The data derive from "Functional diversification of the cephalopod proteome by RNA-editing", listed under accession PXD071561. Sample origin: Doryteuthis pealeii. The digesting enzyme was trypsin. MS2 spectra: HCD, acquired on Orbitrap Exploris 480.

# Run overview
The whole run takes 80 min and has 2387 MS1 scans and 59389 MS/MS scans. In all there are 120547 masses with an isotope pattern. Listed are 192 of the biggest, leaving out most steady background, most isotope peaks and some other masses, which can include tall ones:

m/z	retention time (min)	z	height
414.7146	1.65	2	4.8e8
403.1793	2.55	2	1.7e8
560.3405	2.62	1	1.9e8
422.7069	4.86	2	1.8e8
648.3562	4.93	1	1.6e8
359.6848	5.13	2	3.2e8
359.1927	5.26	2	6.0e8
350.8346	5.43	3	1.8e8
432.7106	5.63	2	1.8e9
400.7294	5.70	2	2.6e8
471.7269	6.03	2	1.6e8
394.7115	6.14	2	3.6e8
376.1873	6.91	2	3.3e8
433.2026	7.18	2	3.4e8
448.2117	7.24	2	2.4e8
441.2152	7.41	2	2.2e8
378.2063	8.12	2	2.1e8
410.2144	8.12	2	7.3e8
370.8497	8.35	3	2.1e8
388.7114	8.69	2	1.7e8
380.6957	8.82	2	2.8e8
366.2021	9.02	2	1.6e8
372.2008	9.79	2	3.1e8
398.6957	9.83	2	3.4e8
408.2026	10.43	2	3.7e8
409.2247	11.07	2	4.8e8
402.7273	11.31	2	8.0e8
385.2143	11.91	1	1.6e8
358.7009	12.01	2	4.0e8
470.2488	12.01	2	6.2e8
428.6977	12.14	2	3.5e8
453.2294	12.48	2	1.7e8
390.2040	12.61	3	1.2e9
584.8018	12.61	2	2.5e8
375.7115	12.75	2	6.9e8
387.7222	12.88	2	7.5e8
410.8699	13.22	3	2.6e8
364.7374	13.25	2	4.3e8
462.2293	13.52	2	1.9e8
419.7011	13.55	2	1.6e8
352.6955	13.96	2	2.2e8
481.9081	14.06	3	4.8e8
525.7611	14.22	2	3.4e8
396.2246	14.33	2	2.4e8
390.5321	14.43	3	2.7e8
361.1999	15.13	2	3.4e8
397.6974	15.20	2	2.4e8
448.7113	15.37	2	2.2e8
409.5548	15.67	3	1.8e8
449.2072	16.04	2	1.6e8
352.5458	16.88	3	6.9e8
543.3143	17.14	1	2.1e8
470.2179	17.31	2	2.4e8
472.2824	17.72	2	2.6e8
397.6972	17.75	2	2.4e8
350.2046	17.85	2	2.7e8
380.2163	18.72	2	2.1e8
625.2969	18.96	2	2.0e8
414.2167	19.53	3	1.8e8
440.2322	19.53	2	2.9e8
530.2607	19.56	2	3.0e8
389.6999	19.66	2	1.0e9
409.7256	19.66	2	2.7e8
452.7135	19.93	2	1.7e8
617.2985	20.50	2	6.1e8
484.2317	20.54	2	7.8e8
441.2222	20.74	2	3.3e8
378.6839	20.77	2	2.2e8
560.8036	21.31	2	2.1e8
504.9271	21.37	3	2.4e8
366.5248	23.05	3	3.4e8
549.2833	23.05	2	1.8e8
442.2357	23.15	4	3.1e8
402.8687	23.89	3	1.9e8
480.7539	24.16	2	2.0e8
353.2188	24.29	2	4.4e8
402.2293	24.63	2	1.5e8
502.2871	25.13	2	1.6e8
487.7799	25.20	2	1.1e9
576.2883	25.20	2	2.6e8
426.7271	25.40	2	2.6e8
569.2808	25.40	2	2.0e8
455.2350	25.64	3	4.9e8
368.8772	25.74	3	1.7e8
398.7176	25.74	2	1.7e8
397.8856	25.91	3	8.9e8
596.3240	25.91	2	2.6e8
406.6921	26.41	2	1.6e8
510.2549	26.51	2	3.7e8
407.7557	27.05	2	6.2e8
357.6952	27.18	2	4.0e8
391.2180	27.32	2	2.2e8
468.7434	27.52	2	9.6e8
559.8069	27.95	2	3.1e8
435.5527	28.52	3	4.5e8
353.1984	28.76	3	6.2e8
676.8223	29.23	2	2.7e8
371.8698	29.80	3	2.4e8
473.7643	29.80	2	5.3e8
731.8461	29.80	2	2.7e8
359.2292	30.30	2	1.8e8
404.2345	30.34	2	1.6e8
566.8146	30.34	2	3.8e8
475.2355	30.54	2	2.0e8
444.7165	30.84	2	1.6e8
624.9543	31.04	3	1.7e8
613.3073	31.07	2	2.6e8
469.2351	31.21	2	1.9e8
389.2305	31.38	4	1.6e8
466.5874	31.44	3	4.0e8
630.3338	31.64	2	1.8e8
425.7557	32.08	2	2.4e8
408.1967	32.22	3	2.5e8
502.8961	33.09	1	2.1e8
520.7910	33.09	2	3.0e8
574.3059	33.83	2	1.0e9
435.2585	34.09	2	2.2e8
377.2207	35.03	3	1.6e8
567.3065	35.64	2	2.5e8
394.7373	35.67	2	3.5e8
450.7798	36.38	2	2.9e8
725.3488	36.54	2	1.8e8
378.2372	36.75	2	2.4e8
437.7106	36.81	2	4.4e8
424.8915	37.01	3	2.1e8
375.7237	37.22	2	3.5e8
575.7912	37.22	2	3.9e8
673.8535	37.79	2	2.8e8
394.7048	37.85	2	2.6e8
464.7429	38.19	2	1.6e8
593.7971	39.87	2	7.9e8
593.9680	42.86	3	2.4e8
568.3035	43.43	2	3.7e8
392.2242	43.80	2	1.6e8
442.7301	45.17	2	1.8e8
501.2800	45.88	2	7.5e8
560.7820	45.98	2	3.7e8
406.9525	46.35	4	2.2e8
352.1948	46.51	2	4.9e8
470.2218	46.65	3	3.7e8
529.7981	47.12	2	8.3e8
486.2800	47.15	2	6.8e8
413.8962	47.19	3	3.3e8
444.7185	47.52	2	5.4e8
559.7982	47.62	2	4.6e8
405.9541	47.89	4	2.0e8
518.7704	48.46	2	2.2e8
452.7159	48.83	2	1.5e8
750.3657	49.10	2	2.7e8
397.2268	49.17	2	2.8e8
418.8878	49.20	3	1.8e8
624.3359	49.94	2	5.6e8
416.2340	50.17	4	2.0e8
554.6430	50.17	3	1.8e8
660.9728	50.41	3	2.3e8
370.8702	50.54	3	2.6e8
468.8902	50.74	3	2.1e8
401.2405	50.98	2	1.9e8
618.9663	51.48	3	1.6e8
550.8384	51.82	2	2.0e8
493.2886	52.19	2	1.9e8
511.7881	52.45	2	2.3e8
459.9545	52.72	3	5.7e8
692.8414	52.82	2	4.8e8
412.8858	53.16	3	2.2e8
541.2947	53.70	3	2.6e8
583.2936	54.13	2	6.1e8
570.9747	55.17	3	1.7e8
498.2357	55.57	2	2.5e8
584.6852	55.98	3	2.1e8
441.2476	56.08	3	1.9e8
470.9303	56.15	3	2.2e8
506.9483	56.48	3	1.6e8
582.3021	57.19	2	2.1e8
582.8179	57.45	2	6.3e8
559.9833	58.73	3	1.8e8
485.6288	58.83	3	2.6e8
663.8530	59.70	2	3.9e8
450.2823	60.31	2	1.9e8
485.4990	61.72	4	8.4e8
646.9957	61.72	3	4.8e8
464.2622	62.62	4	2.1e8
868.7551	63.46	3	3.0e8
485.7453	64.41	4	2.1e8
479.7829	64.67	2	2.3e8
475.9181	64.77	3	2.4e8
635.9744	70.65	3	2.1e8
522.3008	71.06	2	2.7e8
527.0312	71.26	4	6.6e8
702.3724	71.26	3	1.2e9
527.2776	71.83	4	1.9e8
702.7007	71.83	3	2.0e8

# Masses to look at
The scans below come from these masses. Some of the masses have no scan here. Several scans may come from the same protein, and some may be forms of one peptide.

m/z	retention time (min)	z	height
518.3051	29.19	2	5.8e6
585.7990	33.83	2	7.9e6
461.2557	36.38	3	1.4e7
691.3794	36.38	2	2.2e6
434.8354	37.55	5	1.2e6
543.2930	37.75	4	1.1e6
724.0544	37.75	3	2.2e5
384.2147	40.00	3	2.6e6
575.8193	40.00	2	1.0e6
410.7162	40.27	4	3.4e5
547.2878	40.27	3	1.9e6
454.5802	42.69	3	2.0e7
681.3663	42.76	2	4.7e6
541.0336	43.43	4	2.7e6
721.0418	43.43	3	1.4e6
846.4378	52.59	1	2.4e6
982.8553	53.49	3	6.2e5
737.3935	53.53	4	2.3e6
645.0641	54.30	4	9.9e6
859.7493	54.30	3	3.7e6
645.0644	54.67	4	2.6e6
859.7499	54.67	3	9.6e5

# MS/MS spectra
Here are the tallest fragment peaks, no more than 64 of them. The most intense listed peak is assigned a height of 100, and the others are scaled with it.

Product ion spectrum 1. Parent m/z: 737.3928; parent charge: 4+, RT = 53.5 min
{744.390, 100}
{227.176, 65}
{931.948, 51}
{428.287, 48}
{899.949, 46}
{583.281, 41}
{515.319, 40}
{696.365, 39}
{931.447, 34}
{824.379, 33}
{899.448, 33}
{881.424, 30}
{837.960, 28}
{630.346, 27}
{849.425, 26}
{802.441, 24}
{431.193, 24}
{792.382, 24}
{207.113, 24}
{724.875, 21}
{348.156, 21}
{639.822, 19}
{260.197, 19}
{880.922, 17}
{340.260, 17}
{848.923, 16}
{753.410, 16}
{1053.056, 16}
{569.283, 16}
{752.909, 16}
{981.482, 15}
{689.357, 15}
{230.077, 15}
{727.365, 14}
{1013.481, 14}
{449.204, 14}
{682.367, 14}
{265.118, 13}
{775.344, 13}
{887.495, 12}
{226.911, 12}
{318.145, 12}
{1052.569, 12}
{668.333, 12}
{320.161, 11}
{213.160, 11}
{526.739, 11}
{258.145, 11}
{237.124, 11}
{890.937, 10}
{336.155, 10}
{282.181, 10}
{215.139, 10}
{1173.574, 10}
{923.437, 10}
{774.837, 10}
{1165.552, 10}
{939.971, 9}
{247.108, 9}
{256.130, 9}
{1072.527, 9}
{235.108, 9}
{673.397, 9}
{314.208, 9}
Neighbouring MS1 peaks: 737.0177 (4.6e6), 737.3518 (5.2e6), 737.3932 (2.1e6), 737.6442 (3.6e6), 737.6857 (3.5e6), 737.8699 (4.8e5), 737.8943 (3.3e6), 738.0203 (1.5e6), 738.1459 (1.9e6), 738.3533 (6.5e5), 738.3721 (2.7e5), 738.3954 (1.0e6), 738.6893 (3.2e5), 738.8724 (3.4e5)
Ion assignments: y2 (260.197); y4 (428.287); y5 (515.319); y6 (630.346); y7 (744.390); y11 (1072.527); y12 (1173.574); b2 (227.176); b3 (340.260); b12 2+ (696.365); b13 2+ (752.909); b14 2+ (802.441); b15 2+ (837.960); b16 2+ (887.495); y3-NH3 (314.208); y7-NH3 (727.365); internal GDG (230.077); internal SPA (256.130); internal VTG (258.145); internal PAL (282.181); b13 2+ 13C (753.410)
Interpretation: LIIVEGC[Carbamidomethyl]QRQGHIVAVTGDGVNDSPALK, confident, 99%
Protein: Sodium/potassium-transporting ATPase subunit alpha (A4LAB2, Doryteuthis pealeii)

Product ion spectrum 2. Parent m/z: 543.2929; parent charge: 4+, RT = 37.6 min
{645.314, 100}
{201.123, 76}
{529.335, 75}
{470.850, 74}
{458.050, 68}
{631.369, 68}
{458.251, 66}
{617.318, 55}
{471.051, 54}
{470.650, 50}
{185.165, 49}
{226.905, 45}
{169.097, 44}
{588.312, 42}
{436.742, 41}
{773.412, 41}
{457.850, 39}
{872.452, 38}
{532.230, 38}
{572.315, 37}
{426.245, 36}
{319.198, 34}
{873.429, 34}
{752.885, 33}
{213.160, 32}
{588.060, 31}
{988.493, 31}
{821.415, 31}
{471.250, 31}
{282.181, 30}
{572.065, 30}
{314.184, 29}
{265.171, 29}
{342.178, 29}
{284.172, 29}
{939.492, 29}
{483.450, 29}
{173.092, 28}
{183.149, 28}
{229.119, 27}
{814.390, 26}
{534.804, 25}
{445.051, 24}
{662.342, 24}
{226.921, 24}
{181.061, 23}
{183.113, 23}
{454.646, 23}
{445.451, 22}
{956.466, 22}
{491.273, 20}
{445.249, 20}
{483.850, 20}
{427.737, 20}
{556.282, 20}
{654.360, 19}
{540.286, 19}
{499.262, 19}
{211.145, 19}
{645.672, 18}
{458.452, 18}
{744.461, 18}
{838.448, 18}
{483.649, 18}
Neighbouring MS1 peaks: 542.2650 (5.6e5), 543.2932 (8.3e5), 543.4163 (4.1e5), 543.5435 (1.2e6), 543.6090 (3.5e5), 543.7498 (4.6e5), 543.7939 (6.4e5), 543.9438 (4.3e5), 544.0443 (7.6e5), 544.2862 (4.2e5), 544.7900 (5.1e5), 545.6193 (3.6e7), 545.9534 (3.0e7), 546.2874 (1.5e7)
Ion assignments: y3 (319.198); y5 (529.335); y5 2+ (265.171); y8 (838.448); y9 (939.492); b5 (532.230); b6 (645.314); b7 (773.412); b8 2+ (436.742); b14 2+ (752.885); b15 2+ (821.415); y2-NH3 (201.123); b8-H2O 2+ (427.737); a6 (617.318)
Interpretation: C[Carbamidomethyl]RSAGIKVIM[Oxidation]VTGDHPITAK, probable, 90%
Protein: Sodium/potassium-transporting ATPase subunit alpha (A4LAB2, Doryteuthis pealeii)

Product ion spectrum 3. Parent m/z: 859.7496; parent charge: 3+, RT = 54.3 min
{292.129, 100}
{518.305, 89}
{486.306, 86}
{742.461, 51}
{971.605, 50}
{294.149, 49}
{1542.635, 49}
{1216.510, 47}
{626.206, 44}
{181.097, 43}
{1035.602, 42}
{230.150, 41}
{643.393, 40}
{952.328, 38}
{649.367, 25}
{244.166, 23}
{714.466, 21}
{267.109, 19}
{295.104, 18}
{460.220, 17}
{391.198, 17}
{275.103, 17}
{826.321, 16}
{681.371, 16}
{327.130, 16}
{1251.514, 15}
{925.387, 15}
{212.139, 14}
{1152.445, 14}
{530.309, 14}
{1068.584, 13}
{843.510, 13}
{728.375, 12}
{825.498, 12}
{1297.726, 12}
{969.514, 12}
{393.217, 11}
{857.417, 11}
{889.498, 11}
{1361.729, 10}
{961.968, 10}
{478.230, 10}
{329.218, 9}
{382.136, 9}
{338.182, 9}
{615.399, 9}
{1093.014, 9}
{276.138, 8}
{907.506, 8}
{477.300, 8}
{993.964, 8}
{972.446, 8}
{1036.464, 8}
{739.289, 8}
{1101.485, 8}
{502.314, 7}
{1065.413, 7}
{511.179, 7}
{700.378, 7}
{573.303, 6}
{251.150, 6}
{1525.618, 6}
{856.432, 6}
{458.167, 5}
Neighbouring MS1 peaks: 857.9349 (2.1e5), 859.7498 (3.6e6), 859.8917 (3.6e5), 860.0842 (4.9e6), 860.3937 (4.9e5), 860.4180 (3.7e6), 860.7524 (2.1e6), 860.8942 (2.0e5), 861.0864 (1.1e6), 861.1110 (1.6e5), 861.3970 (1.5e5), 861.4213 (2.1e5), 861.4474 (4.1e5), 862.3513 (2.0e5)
Ion assignments: y2 (294.149); y3 (393.217); y8 (1035.602); y8 2+ (518.305); y11 (1361.729); y11 2+ (681.371); y16 2+ (993.964); b2 (292.129); b3 (391.198); b4 (478.230); b6 (728.375); b7 (857.417); b8 (972.446); b9 (1101.485); b10 (1216.510); b13 (1542.635); b17 2+ (1036.464); b18 2+ (1093.014); y2-CH4SO (230.150); y2-H2O (276.138); y3-CH4SO (329.218); y8-CH4SO (971.605); y8-CH4SO 2+ (486.306); y11-CH4SO (1297.726); y11-CH4SO 2+ (649.367); y16-CH4SO 2+ (961.968); b2-NH3 (275.103); b4-H2O (460.220); b5-H2O (573.303); b13-NH3 (1525.618); a6 (700.378); internal IH (251.150); internal HE (267.109); internal DPN (327.130); internal SIH (338.182); internal HEN[Deamidated] (382.136); internal HEN[Deamidated]E (511.179); internal PRYI (530.309); internal PRYIL (643.393); internal PRYILV (742.461)
Interpretation: YQVSIHEN[Deamidated]EDPNDPRYILVM[Oxidation]K, confident, 98%
Protein: Sodium/potassium-transporting ATPase subunit alpha (A4LAB2, Doryteuthis pealeii)

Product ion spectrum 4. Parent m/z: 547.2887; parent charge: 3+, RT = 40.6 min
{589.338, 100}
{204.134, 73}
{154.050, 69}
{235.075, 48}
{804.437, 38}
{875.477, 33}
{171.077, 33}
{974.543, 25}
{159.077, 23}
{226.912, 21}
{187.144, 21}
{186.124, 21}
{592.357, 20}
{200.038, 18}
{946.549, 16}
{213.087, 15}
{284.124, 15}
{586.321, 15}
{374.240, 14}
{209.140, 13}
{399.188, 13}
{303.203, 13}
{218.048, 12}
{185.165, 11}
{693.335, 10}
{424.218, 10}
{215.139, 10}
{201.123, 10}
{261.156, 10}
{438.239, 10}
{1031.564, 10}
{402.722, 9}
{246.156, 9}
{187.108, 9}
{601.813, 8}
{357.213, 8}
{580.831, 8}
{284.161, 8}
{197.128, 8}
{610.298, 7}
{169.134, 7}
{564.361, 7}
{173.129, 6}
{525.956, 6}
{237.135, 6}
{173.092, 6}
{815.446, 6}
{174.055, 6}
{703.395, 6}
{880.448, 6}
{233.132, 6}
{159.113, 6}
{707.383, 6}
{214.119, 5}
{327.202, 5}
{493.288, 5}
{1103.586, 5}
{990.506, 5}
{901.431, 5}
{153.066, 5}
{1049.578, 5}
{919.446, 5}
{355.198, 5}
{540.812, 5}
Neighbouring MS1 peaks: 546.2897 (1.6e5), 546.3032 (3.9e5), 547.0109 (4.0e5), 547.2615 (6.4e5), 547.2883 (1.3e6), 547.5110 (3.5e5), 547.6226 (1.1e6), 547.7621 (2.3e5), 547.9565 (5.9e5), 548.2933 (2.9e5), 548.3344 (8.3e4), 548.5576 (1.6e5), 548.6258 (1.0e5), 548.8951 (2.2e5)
Ion assignments: y2 (204.134); y3 (303.203); y4 (374.240); y6 (586.321); y11 2+ (540.812); y12 2+ (589.338); y14 2+ (703.395); b2 (235.075); y2-H2O (186.124); y2-NH3 (187.108); y4-NH3 (357.213); b2-CH4SO (171.077); b3-CH4SO (284.161); b4-CH4SO (399.188); prec-CH4SO 3+ (525.956); internal PDA (284.124); internal PPRAA (493.288); internal PPRAAV (592.357)
Interpretation: SM[Oxidation]IDPPRAAVPDAVGK, probable, 90%
Protein: Sodium/potassium-transporting ATPase subunit alpha (A4LAB2, Doryteuthis pealeii)

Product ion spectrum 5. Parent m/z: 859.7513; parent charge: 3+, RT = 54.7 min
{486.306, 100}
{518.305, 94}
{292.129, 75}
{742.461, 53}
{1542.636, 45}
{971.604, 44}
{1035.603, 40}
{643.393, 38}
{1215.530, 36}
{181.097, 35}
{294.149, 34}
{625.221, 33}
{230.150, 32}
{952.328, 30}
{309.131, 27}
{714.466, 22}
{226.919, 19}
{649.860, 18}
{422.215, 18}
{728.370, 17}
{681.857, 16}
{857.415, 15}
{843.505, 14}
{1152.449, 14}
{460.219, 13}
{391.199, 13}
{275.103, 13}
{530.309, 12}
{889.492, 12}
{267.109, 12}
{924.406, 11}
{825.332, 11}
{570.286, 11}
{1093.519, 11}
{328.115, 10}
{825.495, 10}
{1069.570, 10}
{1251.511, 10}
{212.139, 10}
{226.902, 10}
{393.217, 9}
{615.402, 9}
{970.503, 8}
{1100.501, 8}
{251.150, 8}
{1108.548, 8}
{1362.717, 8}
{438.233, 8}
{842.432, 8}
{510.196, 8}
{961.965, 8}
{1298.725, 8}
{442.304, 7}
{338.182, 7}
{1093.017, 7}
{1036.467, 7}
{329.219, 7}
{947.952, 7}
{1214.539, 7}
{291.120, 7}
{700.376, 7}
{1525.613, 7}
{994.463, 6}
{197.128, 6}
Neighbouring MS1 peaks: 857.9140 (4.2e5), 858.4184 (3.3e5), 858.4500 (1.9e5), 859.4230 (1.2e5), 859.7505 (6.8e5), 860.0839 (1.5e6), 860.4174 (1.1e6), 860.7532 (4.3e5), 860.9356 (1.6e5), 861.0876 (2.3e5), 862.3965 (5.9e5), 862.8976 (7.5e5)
Same precursor as scan 3 and at about the same time. A modification may sit on another residue here, which would move the fragments between the two sites. Shared peaks include that scan's b7, b13, b17 2+, b18 2+, y2, y3, y8 and y8 2+.
Ion assignments: y2 (294.149); y3 (393.217); y8 (1035.603); y8 2+ (518.305); y11 (1362.717); y11 2+ (681.857); b2 (292.129); b3 (391.199); b6 (728.370); b7 (857.415); b9 (1100.501); b10 (1215.530); b13 (1542.636); b17 2+ (1036.467); b18 2+ (1093.017); y2-CH4SO (230.150); y3-CH4SO (329.219); y4-CH4SO (442.304); y8-CH4SO (971.604); y8-CH4SO 2+ (486.306); y11-CH4SO 2+ (649.860); b2-NH3 (275.103); b4-H2O (460.219); b13-NH3 (1525.613); a6 (700.376); internal DPN[Deamidated] (328.115); internal SIH (338.182); internal HENE (510.196); internal PRYI (530.309); internal PRYIL (643.393); internal PRYILV (742.461); b18 2+ 13C (1093.519)
Interpretation: YQVSIHENEDPN[Deamidated]DPRYILVM[Oxidation]K, probable, 85%; else anything else, unlikely, 15%
Protein: Sodium/potassium-transporting ATPase subunit alpha (A4LAB2, Doryteuthis pealeii)

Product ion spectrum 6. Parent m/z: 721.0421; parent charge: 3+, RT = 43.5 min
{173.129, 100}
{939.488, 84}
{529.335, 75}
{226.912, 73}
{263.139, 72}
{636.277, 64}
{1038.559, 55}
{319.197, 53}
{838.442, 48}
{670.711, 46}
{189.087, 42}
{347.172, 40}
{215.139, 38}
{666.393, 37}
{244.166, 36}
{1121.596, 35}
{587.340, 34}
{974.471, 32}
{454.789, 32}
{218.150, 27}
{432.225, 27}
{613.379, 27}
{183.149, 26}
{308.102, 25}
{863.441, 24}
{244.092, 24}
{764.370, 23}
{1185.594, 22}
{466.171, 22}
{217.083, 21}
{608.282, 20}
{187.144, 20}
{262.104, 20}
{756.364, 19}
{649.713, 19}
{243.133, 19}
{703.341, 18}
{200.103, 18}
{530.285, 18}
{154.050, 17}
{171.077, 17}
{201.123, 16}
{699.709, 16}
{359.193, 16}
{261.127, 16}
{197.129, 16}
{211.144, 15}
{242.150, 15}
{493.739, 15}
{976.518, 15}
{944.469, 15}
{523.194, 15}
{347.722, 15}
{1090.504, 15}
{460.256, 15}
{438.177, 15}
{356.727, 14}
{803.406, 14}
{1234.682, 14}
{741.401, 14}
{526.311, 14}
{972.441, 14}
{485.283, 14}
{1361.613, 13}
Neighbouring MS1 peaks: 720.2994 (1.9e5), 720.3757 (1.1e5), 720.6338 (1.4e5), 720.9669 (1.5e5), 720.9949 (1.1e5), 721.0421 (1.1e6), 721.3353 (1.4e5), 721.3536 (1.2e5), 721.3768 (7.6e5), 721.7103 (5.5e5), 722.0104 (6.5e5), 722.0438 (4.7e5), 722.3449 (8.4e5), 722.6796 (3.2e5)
Against scan 2, this peptide measures about 9.04 Da lighter. The peaks in common include that scan's y3, y5, y8 and y9. Moved by the same mass, divided by the ion's charge: that scan's b5 to 523.194, b6 to 636.277, b7 to 764.370, b8 2+ to 432.225.
Ion assignments: y2 (218.150); y3 (319.197); y5 (529.335); y6 (666.393); y8 (838.442); y9 (939.488); y10 (1038.559); y11 (1185.594); y19 3+ (670.711); b2 (308.102); b4 (466.171); b5 (523.194); b6 (636.277); b7 (764.370); b8 (863.441); b8 2+ (432.225); b9 (976.518); y2-NH3 (201.123); y11-CH4SO (1121.596); y12-CH4SO (1234.682); a4 (438.177); a6 (608.282); prec-CH4SO 3+ (699.709); internal AGI (242.150)
Interpretation: C[Trioxidation]RSAGIKVIM[Oxidation]VTGDHPITAK, probable, 85%; else anything else, unlikely, 15%
Protein: Sodium/potassium-transporting ATPase subunit alpha (A4LAB2, Doryteuthis pealeii)

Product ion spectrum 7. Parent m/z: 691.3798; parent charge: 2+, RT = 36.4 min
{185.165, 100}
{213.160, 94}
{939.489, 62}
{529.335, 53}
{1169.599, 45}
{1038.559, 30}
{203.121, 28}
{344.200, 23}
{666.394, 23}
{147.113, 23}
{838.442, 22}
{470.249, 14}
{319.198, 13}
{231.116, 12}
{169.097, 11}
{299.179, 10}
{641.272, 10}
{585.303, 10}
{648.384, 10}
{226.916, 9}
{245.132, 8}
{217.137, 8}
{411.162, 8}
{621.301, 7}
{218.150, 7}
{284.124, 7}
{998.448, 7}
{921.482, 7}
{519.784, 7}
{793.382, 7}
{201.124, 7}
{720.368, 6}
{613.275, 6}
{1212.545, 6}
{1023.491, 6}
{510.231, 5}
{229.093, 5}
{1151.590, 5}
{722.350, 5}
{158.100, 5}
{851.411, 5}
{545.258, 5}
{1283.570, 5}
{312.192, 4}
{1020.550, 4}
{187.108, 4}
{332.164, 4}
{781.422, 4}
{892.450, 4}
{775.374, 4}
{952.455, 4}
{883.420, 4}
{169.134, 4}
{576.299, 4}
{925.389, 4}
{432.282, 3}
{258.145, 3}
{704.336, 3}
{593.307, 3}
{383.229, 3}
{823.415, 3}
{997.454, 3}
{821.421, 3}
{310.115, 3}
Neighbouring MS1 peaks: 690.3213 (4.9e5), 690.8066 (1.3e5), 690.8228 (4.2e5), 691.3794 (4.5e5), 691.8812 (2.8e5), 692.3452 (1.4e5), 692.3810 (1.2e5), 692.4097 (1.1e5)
Against scan 2, the neutral mass is about 788.40 Da lighter. Recurring here: that scan's y3, y5, y8 and y9.
Ion assignments: y1 (147.113); y2 (218.150); y3 (319.198); y4 (432.282); y5 (529.335); y6 (666.394); y7 (781.422); y8 (838.442); y9 (939.489); y9 2+ (470.249); y10 (1038.559); y10 2+ (519.784); y11 (1169.599); y11 2+ (585.303); b2 (213.160); b3 (344.200); y2-NH3 (201.124); y6-H2O (648.384); y8-NH3 (821.421); y9-H2O (921.482); y10-H2O (1020.550); y11-H2O (1151.590); y11-H2O 2+ (576.299); a2 (185.165); internal MV-CO (203.121); internal IM-CO (217.137); internal MV (231.116); internal IM (245.132); internal VTG (258.145); internal GDH (310.115); internal PIT (312.192); internal MVT (332.164); internal PITA (383.229); internal TGDH (411.162)
Interpretation: VIMVTGDHPITAK, confident, 99%
Protein: Sodium/potassium-transporting ATPase subunit alpha (A4LAB2, Doryteuthis pealeii)

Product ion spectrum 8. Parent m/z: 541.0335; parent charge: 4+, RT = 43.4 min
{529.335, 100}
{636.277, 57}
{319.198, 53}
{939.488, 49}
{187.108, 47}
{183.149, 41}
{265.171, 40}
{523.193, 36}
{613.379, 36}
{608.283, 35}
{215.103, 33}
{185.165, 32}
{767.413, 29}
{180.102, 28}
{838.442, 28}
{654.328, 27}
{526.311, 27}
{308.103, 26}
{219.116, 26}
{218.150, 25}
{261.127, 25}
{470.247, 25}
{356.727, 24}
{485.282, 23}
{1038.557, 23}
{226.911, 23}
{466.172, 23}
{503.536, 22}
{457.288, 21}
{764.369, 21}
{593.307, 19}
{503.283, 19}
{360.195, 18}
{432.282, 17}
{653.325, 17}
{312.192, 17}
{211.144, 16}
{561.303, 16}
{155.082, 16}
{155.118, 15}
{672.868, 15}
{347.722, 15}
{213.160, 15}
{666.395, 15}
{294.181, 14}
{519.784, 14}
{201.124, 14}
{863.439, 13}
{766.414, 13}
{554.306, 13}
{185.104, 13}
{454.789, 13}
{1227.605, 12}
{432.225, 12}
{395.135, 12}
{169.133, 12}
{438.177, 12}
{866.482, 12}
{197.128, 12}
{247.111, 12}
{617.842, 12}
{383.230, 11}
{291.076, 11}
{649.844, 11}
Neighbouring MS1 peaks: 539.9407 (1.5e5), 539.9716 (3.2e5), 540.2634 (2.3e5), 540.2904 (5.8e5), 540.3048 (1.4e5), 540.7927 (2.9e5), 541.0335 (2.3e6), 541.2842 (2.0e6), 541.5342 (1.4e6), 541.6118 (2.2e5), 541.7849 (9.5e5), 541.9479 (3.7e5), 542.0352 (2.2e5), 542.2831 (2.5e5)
Same neutral mass as scan 6, at another charge and at about the same time. Shared peaks include that scan's b8 2+, y2, y3, y5, y6, y8, y9 and y10.
Ion assignments: y2 (218.150); y3 (319.198); y4 (432.282); y5 (529.335); y5 2+ (265.171); y6 (666.395); y8 (838.442); y9 (939.488); y9 2+ (470.247); y10 (1038.557); y10 2+ (519.784); y12 2+ (649.844); y19 4+ (503.283); b2 (308.103); b3 (395.135); b4 (466.172); b5 (523.193); b6 (636.277); b7 (764.369); b8 (863.439); b8 2+ (432.225); y2-NH3 (201.124); y12-CH4SO 2+ (617.842); b2-NH3 (291.076); a4 (438.177); a6 (608.283); internal PI-CO (183.149); internal VI-CO (185.165); internal PI (211.144); internal VI (213.160); internal M[Oxidation]V-CO (219.116); internal M[Oxidation]V (247.111); internal IM[Oxidation] (261.127); internal PIT-H2O (294.181); internal PIT (312.192); internal VIM[Oxidation] (360.195); internal PITA (383.230); y19 4+ 13C (503.536)
Interpretation: C[Trioxidation]RSAGIKVIM[Oxidation]VTGDHPITAK, probable, 90%
Protein: Sodium/potassium-transporting ATPase subunit alpha (A4LAB2, Doryteuthis pealeii)

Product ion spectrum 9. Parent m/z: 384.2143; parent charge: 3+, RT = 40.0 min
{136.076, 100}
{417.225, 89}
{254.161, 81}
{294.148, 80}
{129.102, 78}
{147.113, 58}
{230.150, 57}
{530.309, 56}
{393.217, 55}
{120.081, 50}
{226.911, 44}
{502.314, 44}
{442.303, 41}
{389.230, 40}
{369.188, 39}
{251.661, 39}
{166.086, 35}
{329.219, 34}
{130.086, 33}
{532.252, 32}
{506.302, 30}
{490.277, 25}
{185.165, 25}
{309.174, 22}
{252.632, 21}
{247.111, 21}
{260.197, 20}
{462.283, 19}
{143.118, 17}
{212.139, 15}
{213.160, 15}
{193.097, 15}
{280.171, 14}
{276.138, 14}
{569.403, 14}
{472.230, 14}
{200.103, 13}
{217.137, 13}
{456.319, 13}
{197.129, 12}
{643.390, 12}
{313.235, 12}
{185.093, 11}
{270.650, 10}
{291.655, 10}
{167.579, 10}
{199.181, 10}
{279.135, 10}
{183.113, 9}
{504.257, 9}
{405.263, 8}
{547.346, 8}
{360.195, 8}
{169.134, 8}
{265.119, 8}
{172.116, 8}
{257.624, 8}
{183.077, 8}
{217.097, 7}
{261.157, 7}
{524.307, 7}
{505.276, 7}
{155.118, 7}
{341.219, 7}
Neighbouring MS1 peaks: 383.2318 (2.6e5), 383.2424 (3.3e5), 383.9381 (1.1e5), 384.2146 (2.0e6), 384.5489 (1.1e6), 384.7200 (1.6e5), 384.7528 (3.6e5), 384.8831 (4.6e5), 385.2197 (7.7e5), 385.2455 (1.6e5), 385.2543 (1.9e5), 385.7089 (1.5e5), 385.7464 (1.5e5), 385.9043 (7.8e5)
Ion assignments: y1 (147.113); y2 (294.148); y3 (393.217); y4 (506.302); b3 (369.188); b4 (532.252); y1-H2O (129.102); y1-NH3 (130.086); y2-CH4SO (230.150); y2-H2O (276.138); y3-CH4SO (329.219); y4-CH4SO (442.303); b4-H2O 2+ (257.624); a2 (185.093); a4 (504.257); internal LVM[Oxidation] (360.195); internal PRY (417.225); internal PRYI (530.309); internal PRYIL (643.390); Y immonium (136.076)
Interpretation: DPRYILVM[Oxidation]K, confident, 99%
Protein: Sodium/potassium-transporting ATPase subunit alpha (A4LAB2, Doryteuthis pealeii)

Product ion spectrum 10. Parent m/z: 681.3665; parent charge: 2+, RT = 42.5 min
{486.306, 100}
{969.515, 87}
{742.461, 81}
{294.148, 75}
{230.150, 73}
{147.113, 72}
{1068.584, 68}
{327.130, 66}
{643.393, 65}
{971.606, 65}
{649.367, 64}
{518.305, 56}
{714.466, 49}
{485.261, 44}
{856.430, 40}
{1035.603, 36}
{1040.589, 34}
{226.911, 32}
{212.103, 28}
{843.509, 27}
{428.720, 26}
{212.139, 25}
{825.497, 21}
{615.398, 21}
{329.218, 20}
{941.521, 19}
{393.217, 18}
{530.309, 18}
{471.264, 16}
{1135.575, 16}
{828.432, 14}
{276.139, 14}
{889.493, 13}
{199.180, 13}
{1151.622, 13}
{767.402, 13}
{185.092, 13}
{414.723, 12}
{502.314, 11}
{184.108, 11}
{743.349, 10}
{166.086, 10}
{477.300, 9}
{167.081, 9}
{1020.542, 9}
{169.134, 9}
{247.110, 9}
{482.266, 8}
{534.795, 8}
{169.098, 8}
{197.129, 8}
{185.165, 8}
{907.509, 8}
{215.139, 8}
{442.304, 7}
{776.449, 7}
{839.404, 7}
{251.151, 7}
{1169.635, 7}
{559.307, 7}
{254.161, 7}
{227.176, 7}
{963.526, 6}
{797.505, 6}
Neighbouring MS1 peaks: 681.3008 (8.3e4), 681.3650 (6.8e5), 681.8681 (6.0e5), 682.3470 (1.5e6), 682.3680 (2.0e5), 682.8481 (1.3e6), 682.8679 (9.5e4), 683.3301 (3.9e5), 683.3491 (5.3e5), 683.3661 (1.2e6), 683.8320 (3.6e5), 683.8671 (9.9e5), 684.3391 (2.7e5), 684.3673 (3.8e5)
Compared with scan 9, this peptide measures about 211.10 Da heavier. The peaks in common include scan 9's y1, y2 and y3. Shifted by that mass: scan 9's b4 to 743.349 (b6 here).
Ion assignments: y1 (147.113); y2 (294.148); y3 (393.217); y8 (1035.603); y8 2+ (518.305); b2 (212.103); b3 (327.130); b6 (743.349); b7 (856.430); b7 2+ (428.720); b8 (969.515); b8 2+ (485.261); b9 (1068.584); b9 2+ (534.795); y2-CH4SO (230.150); y2-H2O (276.139); y3-CH4SO (329.218); y4-CH4SO (442.304); y8-CH4SO (971.606); y8-CH4SO 2+ (486.306); b7-NH3 (839.404); b10-CH4SO (1151.622); a2 (184.108); a7 (828.432); a8 (941.521); a9 (1040.589); prec-CH4SO 2+ (649.367); internal PRYI (530.309); internal PRYIL (643.393); internal PRYILV (742.461)
Interpretation: PNDPRYILVM[Oxidation]K, confident, 99%
Protein: Sodium/potassium-transporting ATPase subunit alpha (A4LAB2, Doryteuthis pealeii)

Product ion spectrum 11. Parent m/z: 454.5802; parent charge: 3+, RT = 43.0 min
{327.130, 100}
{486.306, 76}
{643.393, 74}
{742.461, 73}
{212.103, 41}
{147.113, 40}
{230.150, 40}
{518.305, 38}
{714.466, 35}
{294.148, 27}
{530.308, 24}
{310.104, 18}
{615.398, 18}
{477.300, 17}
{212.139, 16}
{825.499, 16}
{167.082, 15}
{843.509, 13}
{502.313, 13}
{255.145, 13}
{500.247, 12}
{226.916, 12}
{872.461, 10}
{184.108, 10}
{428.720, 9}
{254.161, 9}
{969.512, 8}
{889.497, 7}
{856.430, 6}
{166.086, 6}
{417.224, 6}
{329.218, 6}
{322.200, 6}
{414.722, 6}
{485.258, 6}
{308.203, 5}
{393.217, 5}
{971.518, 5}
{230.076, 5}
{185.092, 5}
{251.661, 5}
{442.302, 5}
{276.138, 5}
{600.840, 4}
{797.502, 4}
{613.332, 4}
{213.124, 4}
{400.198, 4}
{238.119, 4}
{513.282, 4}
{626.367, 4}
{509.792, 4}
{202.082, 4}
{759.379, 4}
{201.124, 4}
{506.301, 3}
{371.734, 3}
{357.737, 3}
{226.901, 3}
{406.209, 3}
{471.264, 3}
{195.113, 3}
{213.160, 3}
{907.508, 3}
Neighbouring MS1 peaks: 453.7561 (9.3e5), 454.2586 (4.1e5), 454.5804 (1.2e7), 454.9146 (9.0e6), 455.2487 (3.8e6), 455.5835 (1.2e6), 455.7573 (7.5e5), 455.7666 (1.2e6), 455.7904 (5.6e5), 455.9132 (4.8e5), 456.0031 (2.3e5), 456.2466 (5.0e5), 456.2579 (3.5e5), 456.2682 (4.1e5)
The same neutral mass as scan 10, at another charge. Shared peaks include that scan's b7, b7 2+, b8, b8 2+, y1, y2, y3 and y8 2+.
Ion assignments: y1 (147.113); y2 (294.148); y3 (393.217); y4 (506.301); y8 2+ (518.305); b2 (212.103); b3 (327.130); b7 (856.430); b7 2+ (428.720); b8 (969.512); b8 2+ (485.258); y2-CH4SO (230.150); y2-H2O (276.138); y3-CH4SO (329.218); y4-CH4SO (442.302); y8-CH4SO 2+ (486.306); y8-NH3 2+ (509.792); b3-NH3 (310.104); a2 (184.108); internal PRY (417.224); internal PRYI (530.308); internal PRYIL (643.393); internal PRYILV (742.461)
Interpretation: PNDPRYILVM[Oxidation]K, confident, 99%
Protein: Sodium/potassium-transporting ATPase subunit alpha (A4LAB2, Doryteuthis pealeii)

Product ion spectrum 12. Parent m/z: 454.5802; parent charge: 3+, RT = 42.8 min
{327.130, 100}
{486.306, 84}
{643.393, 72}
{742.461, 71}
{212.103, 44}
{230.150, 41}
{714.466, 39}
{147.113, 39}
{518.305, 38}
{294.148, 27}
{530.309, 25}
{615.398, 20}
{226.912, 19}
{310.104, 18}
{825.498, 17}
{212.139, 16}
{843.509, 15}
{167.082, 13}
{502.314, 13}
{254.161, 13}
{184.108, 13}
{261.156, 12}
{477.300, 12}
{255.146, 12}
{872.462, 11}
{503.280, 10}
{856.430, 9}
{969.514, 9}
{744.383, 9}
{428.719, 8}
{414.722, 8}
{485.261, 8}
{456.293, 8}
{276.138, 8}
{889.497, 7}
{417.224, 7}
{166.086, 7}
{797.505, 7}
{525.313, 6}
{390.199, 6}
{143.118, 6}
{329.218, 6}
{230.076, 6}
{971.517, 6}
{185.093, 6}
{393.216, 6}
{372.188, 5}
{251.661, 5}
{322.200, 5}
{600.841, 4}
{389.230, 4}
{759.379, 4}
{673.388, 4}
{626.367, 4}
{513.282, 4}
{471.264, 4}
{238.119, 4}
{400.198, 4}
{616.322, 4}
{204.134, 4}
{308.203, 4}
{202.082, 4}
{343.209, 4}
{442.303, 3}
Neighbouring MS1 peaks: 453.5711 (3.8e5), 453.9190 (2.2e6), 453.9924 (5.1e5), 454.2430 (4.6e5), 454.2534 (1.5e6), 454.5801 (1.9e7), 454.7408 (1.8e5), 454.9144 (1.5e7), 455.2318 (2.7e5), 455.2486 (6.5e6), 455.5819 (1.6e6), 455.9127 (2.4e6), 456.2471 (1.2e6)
The same precursor as scan 11 and at about the same time. Recurring here: that scan's b7, b7 2+, b8, b8 2+, y1, y2, y3 and y8 2+.
Ion assignments: y1 (147.113); y2 (294.148); y3 (393.216); y8 2+ (518.305); b2 (212.103); b3 (327.130); b7 (856.430); b7 2+ (428.719); b8 (969.514); b8 2+ (485.261); y2-CH4SO (230.150); y2-H2O (276.138); y3-CH4SO (329.218); y4-CH4SO (442.303); y8-CH4SO 2+ (486.306); b3-NH3 (310.104); a2 (184.108); internal PRY (417.224); internal PRYI (530.309); internal PRYIL (643.393); internal PRYILV (742.461)
Interpretation: PNDPRYILVM[Oxidation]K, confident, 99%
Protein: Sodium/potassium-transporting ATPase subunit alpha (A4LAB2, Doryteuthis pealeii)

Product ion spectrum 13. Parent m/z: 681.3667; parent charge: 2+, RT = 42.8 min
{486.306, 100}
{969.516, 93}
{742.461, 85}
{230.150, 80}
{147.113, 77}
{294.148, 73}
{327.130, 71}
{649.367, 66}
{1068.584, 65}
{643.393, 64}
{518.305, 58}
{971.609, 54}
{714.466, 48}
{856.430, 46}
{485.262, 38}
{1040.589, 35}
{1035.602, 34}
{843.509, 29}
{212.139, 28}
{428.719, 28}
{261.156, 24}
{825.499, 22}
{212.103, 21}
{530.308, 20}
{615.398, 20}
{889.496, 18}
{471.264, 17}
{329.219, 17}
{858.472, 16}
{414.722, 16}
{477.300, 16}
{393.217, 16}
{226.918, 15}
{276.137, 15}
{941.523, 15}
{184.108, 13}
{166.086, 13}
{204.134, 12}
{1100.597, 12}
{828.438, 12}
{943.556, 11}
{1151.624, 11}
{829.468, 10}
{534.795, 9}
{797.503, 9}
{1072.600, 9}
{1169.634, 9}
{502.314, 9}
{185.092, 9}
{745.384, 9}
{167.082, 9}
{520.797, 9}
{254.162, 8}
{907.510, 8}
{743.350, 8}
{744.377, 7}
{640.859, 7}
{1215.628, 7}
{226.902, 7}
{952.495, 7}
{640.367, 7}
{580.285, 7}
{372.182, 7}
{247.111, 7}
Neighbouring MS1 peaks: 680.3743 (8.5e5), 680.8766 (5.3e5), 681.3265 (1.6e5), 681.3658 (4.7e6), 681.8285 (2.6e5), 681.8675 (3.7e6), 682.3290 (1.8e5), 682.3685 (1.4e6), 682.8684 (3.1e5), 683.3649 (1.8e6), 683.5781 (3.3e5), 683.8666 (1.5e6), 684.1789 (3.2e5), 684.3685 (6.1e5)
Same neutral mass as scan 11, at another charge and at about the same time. The peaks in common include that scan's b7, b7 2+, b8, b8 2+, y1, y2, y3 and y8 2+.
Ion assignments: y1 (147.113); y2 (294.148); y3 (393.217); y8 (1035.602); y8 2+ (518.305); b2 (212.103); b3 (327.130); b5 (580.285); b6 (743.350); b7 (856.430); b7 2+ (428.719); b8 (969.516); b8 2+ (485.262); b9 (1068.584); b9 2+ (534.795); b10 (1215.628); y2-CH4SO (230.150); y2-H2O (276.137); y3-CH4SO (329.219); y8-CH4SO (971.609); y8-CH4SO 2+ (486.306); b8-NH3 (952.495); b10-CH4SO (1151.624); a2 (184.108); a7 (828.438); a8 (941.523); a9 (1040.589); prec-CH4SO 2+ (649.367); internal PRYI (530.308); internal PRYIL (643.393); internal PRYILV (742.461)
Interpretation: PNDPRYILVM[Oxidation]K, confident, 99%
Protein: Sodium/potassium-transporting ATPase subunit alpha (A4LAB2, Doryteuthis pealeii)

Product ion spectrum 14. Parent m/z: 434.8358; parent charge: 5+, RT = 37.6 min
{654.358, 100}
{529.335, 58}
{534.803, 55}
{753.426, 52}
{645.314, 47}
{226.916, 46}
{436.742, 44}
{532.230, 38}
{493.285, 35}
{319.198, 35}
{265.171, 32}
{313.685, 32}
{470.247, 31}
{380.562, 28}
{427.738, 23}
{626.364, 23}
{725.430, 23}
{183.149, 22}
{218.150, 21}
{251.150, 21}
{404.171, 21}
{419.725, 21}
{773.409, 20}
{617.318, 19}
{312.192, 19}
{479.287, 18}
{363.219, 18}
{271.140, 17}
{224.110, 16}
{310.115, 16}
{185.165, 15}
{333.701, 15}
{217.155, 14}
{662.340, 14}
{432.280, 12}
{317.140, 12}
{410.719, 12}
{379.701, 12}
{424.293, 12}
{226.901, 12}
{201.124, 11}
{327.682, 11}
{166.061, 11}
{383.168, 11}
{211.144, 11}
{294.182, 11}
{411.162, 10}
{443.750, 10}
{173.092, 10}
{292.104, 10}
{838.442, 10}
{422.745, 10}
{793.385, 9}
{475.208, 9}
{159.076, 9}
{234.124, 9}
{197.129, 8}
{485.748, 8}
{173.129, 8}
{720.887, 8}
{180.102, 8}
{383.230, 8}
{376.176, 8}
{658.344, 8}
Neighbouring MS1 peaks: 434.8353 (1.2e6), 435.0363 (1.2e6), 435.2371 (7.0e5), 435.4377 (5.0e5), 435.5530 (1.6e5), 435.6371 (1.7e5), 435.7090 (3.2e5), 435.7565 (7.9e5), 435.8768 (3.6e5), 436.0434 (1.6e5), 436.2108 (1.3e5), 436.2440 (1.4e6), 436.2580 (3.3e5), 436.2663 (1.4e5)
The same neutral mass as scan 2, at another charge and at about the same time. The peaks in common include scan 2's b5, b6, b7, b8 2+, y3, y5, y5 2+ and y8.
Ion assignments: y2 (218.150); y3 (319.198); y4 (432.280); y5 (529.335); y5 2+ (265.171); y6 2+ (333.701); y8 (838.442); y8 2+ (419.725); y9 2+ (470.247); b2 (317.140); b3 (404.171); b4 (475.208); b5 (532.230); b6 (645.314); b7 (773.409); b8 2+ (436.742); b9 2+ (493.285); y2-NH3 (201.124); y8-H2O 2+ (410.719); b8-H2O 2+ (427.738); b12-NH3 2+ (658.344); a3 (376.176); a6 (617.318); internal SA (159.076); internal TA (173.092); internal PI-CO (183.149); internal PI (211.144); internal PIT-H2O (294.182); internal GDH (310.115); internal PIT (312.192); internal PITA (383.230); internal TGDH (411.162)
Interpretation: C[Carbamidomethyl]RSAGIKVIM[Oxidation]VTGDHPITAK, confident, 99%
Protein: Sodium/potassium-transporting ATPase subunit alpha (A4LAB2, Doryteuthis pealeii)

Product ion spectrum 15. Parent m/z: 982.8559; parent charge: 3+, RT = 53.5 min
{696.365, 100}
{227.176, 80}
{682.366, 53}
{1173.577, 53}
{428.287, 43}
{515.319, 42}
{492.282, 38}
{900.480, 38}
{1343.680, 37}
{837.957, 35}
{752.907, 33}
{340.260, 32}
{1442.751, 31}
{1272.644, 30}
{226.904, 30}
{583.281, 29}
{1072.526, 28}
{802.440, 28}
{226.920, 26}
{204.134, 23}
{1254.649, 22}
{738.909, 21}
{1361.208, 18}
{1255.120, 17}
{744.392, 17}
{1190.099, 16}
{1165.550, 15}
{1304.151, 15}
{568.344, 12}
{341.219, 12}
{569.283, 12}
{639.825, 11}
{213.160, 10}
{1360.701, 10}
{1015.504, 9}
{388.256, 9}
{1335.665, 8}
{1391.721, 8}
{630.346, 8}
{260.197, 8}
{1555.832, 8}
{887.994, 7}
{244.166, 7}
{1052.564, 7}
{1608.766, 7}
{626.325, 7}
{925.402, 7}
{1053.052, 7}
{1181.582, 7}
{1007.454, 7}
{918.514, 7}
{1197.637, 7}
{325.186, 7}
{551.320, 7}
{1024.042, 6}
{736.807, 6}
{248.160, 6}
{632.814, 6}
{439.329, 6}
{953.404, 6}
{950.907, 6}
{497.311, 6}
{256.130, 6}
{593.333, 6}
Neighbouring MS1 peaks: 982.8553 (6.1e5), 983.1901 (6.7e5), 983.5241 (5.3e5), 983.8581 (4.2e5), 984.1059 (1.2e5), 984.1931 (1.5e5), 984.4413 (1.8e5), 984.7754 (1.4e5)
The same neutral mass as scan 1, at another charge and at about the same time. Shared peaks include that scan's b15 2+, y2, y4, y5, y6, y7, y11 and y12.
Ion assignments: y2 (260.197); y4 (428.287); y5 (515.319); y6 (630.346); y7 (744.392); y9 (900.480); y10 (1015.504); y11 (1072.526); y12 (1173.577); y13 (1272.644); y14 (1343.680); y15 (1442.751); y16 (1555.832); y23 2+ (1190.099); y25 2+ (1304.151); y26 2+ (1360.701); b2 (227.176); b3 (340.260); b4 (439.329); b10 (1197.637); b12 (1391.721); b12 2+ (696.365); b13 2+ (752.907); b14 2+ (802.440); b15 2+ (837.957); b19 2+ (1024.042); y5-H2O (497.311); y23-NH3 2+ (1181.582); b26-NH3 2+ (1335.665); internal IV (213.160); internal SPA (256.130); y26 2+ 13C (1361.208)
Interpretation: LIIVEGC[Carbamidomethyl]QRQGHIVAVTGDGVNDSPALK, confident, 99%
Protein: Sodium/potassium-transporting ATPase subunit alpha (A4LAB2, Doryteuthis pealeii)

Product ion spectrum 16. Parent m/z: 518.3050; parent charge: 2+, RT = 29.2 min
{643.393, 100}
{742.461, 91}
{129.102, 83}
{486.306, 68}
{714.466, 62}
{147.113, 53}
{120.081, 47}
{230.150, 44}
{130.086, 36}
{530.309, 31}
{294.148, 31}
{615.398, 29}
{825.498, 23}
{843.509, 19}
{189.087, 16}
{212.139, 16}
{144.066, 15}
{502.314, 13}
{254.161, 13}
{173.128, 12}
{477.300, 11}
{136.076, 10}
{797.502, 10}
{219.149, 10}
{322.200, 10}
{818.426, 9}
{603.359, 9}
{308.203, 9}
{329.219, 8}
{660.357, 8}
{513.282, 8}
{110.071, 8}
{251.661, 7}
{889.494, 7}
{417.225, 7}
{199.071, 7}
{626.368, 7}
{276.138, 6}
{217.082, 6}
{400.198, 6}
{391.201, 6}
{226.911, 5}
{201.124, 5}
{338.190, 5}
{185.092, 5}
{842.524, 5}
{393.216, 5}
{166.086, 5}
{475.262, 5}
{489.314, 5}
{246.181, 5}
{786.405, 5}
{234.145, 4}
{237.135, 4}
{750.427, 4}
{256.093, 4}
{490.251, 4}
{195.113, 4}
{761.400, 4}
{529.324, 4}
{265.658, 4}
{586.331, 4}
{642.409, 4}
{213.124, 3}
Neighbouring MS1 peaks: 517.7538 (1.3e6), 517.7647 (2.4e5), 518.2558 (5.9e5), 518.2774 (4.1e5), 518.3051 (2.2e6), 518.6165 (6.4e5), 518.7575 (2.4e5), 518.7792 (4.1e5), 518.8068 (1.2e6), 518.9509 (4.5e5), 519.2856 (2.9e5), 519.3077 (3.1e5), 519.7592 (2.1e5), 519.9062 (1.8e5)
Against scan 9, this peptide measures about 115.03 Da lighter. The peaks in common include that scan's y1, y2 and y3. Moved by the same mass: that scan's b3 to 254.161 (b2 here), b4 to 417.225 (b3 here).
Ion assignments: y1 (147.113); y2 (294.148); y3 (393.216); b2 (254.161); b3 (417.225); b4 (530.309); b4 2+ (265.658); b5 (643.393); b5 2+ (322.200); b6 (742.461); b7 (889.494); y1-H2O (129.102); y1-NH3 (130.086); y2-CH4SO (230.150); y2-H2O (276.138); y3-CH4SO (329.219); b2-NH3 (237.135); b3-NH3 (400.198); b4-NH3 (513.282); b5-NH3 (626.368); b7-CH4SO (825.498); a4 (502.314); a5 (615.398); a6 (714.466); prec-CH4SO 2+ (486.306); Y immonium (136.076)
Interpretation: PRYILVM[Oxidation]K, confident, 99%
Protein: Sodium/potassium-transporting ATPase subunit alpha (A4LAB2, Doryteuthis pealeii)

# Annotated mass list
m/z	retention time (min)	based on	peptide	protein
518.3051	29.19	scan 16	PRYILVM[Oxidation]K	Sodium/potassium-transporting ATPase subunit alpha (A4LAB2)
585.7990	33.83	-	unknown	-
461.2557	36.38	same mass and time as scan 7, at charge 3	VIMVTGDHPITAK	Sodium/potassium-transporting ATPase subunit alpha (A4LAB2)
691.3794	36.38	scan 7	VIMVTGDHPITAK	Sodium/potassium-transporting ATPase subunit alpha (A4LAB2)
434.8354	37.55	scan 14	C[Carbamidomethyl]RSAGIKVIM[Oxidation]VTGDHPITAK	Sodium/potassium-transporting ATPase subunit alpha (A4LAB2)
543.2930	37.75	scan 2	C[Carbamidomethyl]RSAGIKVIM[Oxidation]VTGDHPITAK	Sodium/potassium-transporting ATPase subunit alpha (A4LAB2)
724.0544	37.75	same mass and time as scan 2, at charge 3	C[Carbamidomethyl]RSAGIKVIM[Oxidation]VTGDHPITAK	Sodium/potassium-transporting ATPase subunit alpha (A4LAB2)
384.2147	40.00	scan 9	DPRYILVM[Oxidation]K	Sodium/potassium-transporting ATPase subunit alpha (A4LAB2)
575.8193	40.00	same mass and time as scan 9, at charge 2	DPRYILVM[Oxidation]K	Sodium/potassium-transporting ATPase subunit alpha (A4LAB2)
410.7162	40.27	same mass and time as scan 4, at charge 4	SM[Oxidation]IDPPRAAVPDAVGK	Sodium/potassium-transporting ATPase subunit alpha (A4LAB2)
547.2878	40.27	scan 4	SM[Oxidation]IDPPRAAVPDAVGK	Sodium/potassium-transporting ATPase subunit alpha (A4LAB2)
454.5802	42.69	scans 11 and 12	PNDPRYILVM[Oxidation]K	Sodium/potassium-transporting ATPase subunit alpha (A4LAB2)
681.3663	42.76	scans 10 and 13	PNDPRYILVM[Oxidation]K	Sodium/potassium-transporting ATPase subunit alpha (A4LAB2)
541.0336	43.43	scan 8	C[Trioxidation]RSAGIKVIM[Oxidation]VTGDHPITAK	Sodium/potassium-transporting ATPase subunit alpha (A4LAB2)
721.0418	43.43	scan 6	C[Trioxidation]RSAGIKVIM[Oxidation]VTGDHPITAK	Sodium/potassium-transporting ATPase subunit alpha (A4LAB2)
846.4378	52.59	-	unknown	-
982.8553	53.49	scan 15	LIIVEGC[Carbamidomethyl]QRQGHIVAVTGDGVNDSPALK	Sodium/potassium-transporting ATPase subunit alpha (A4LAB2)
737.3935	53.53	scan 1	LIIVEGC[Carbamidomethyl]QRQGHIVAVTGDGVNDSPALK	Sodium/potassium-transporting ATPase subunit alpha (A4LAB2)
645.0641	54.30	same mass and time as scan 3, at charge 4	YQVSIHEN[Deamidated]EDPNDPRYILVM[Oxidation]K	Sodium/potassium-transporting ATPase subunit alpha (A4LAB2)
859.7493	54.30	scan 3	YQVSIHEN[Deamidated]EDPNDPRYILVM[Oxidation]K	Sodium/potassium-transporting ATPase subunit alpha (A4LAB2)
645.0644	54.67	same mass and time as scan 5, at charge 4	YQVSIHENEDPN[Deamidated]DPRYILVM[Oxidation]K	Sodium/potassium-transporting ATPase subunit alpha (A4LAB2)
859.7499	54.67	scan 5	YQVSIHENEDPN[Deamidated]DPRYILVM[Oxidation]K	Sodium/potassium-transporting ATPase subunit alpha (A4LAB2)

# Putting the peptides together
- Scans 1, 2, 3, 4, 5, 6, 7, 8, 9, 10, 11, 12, 13, 14, 15 and 16: 8 peptides of Sodium/potassium-transporting ATPase subunit alpha (A4LAB2, Doryteuthis pealeii). These scans cover residues 493-513, 595-630 and 704-731 of its 1028 residues.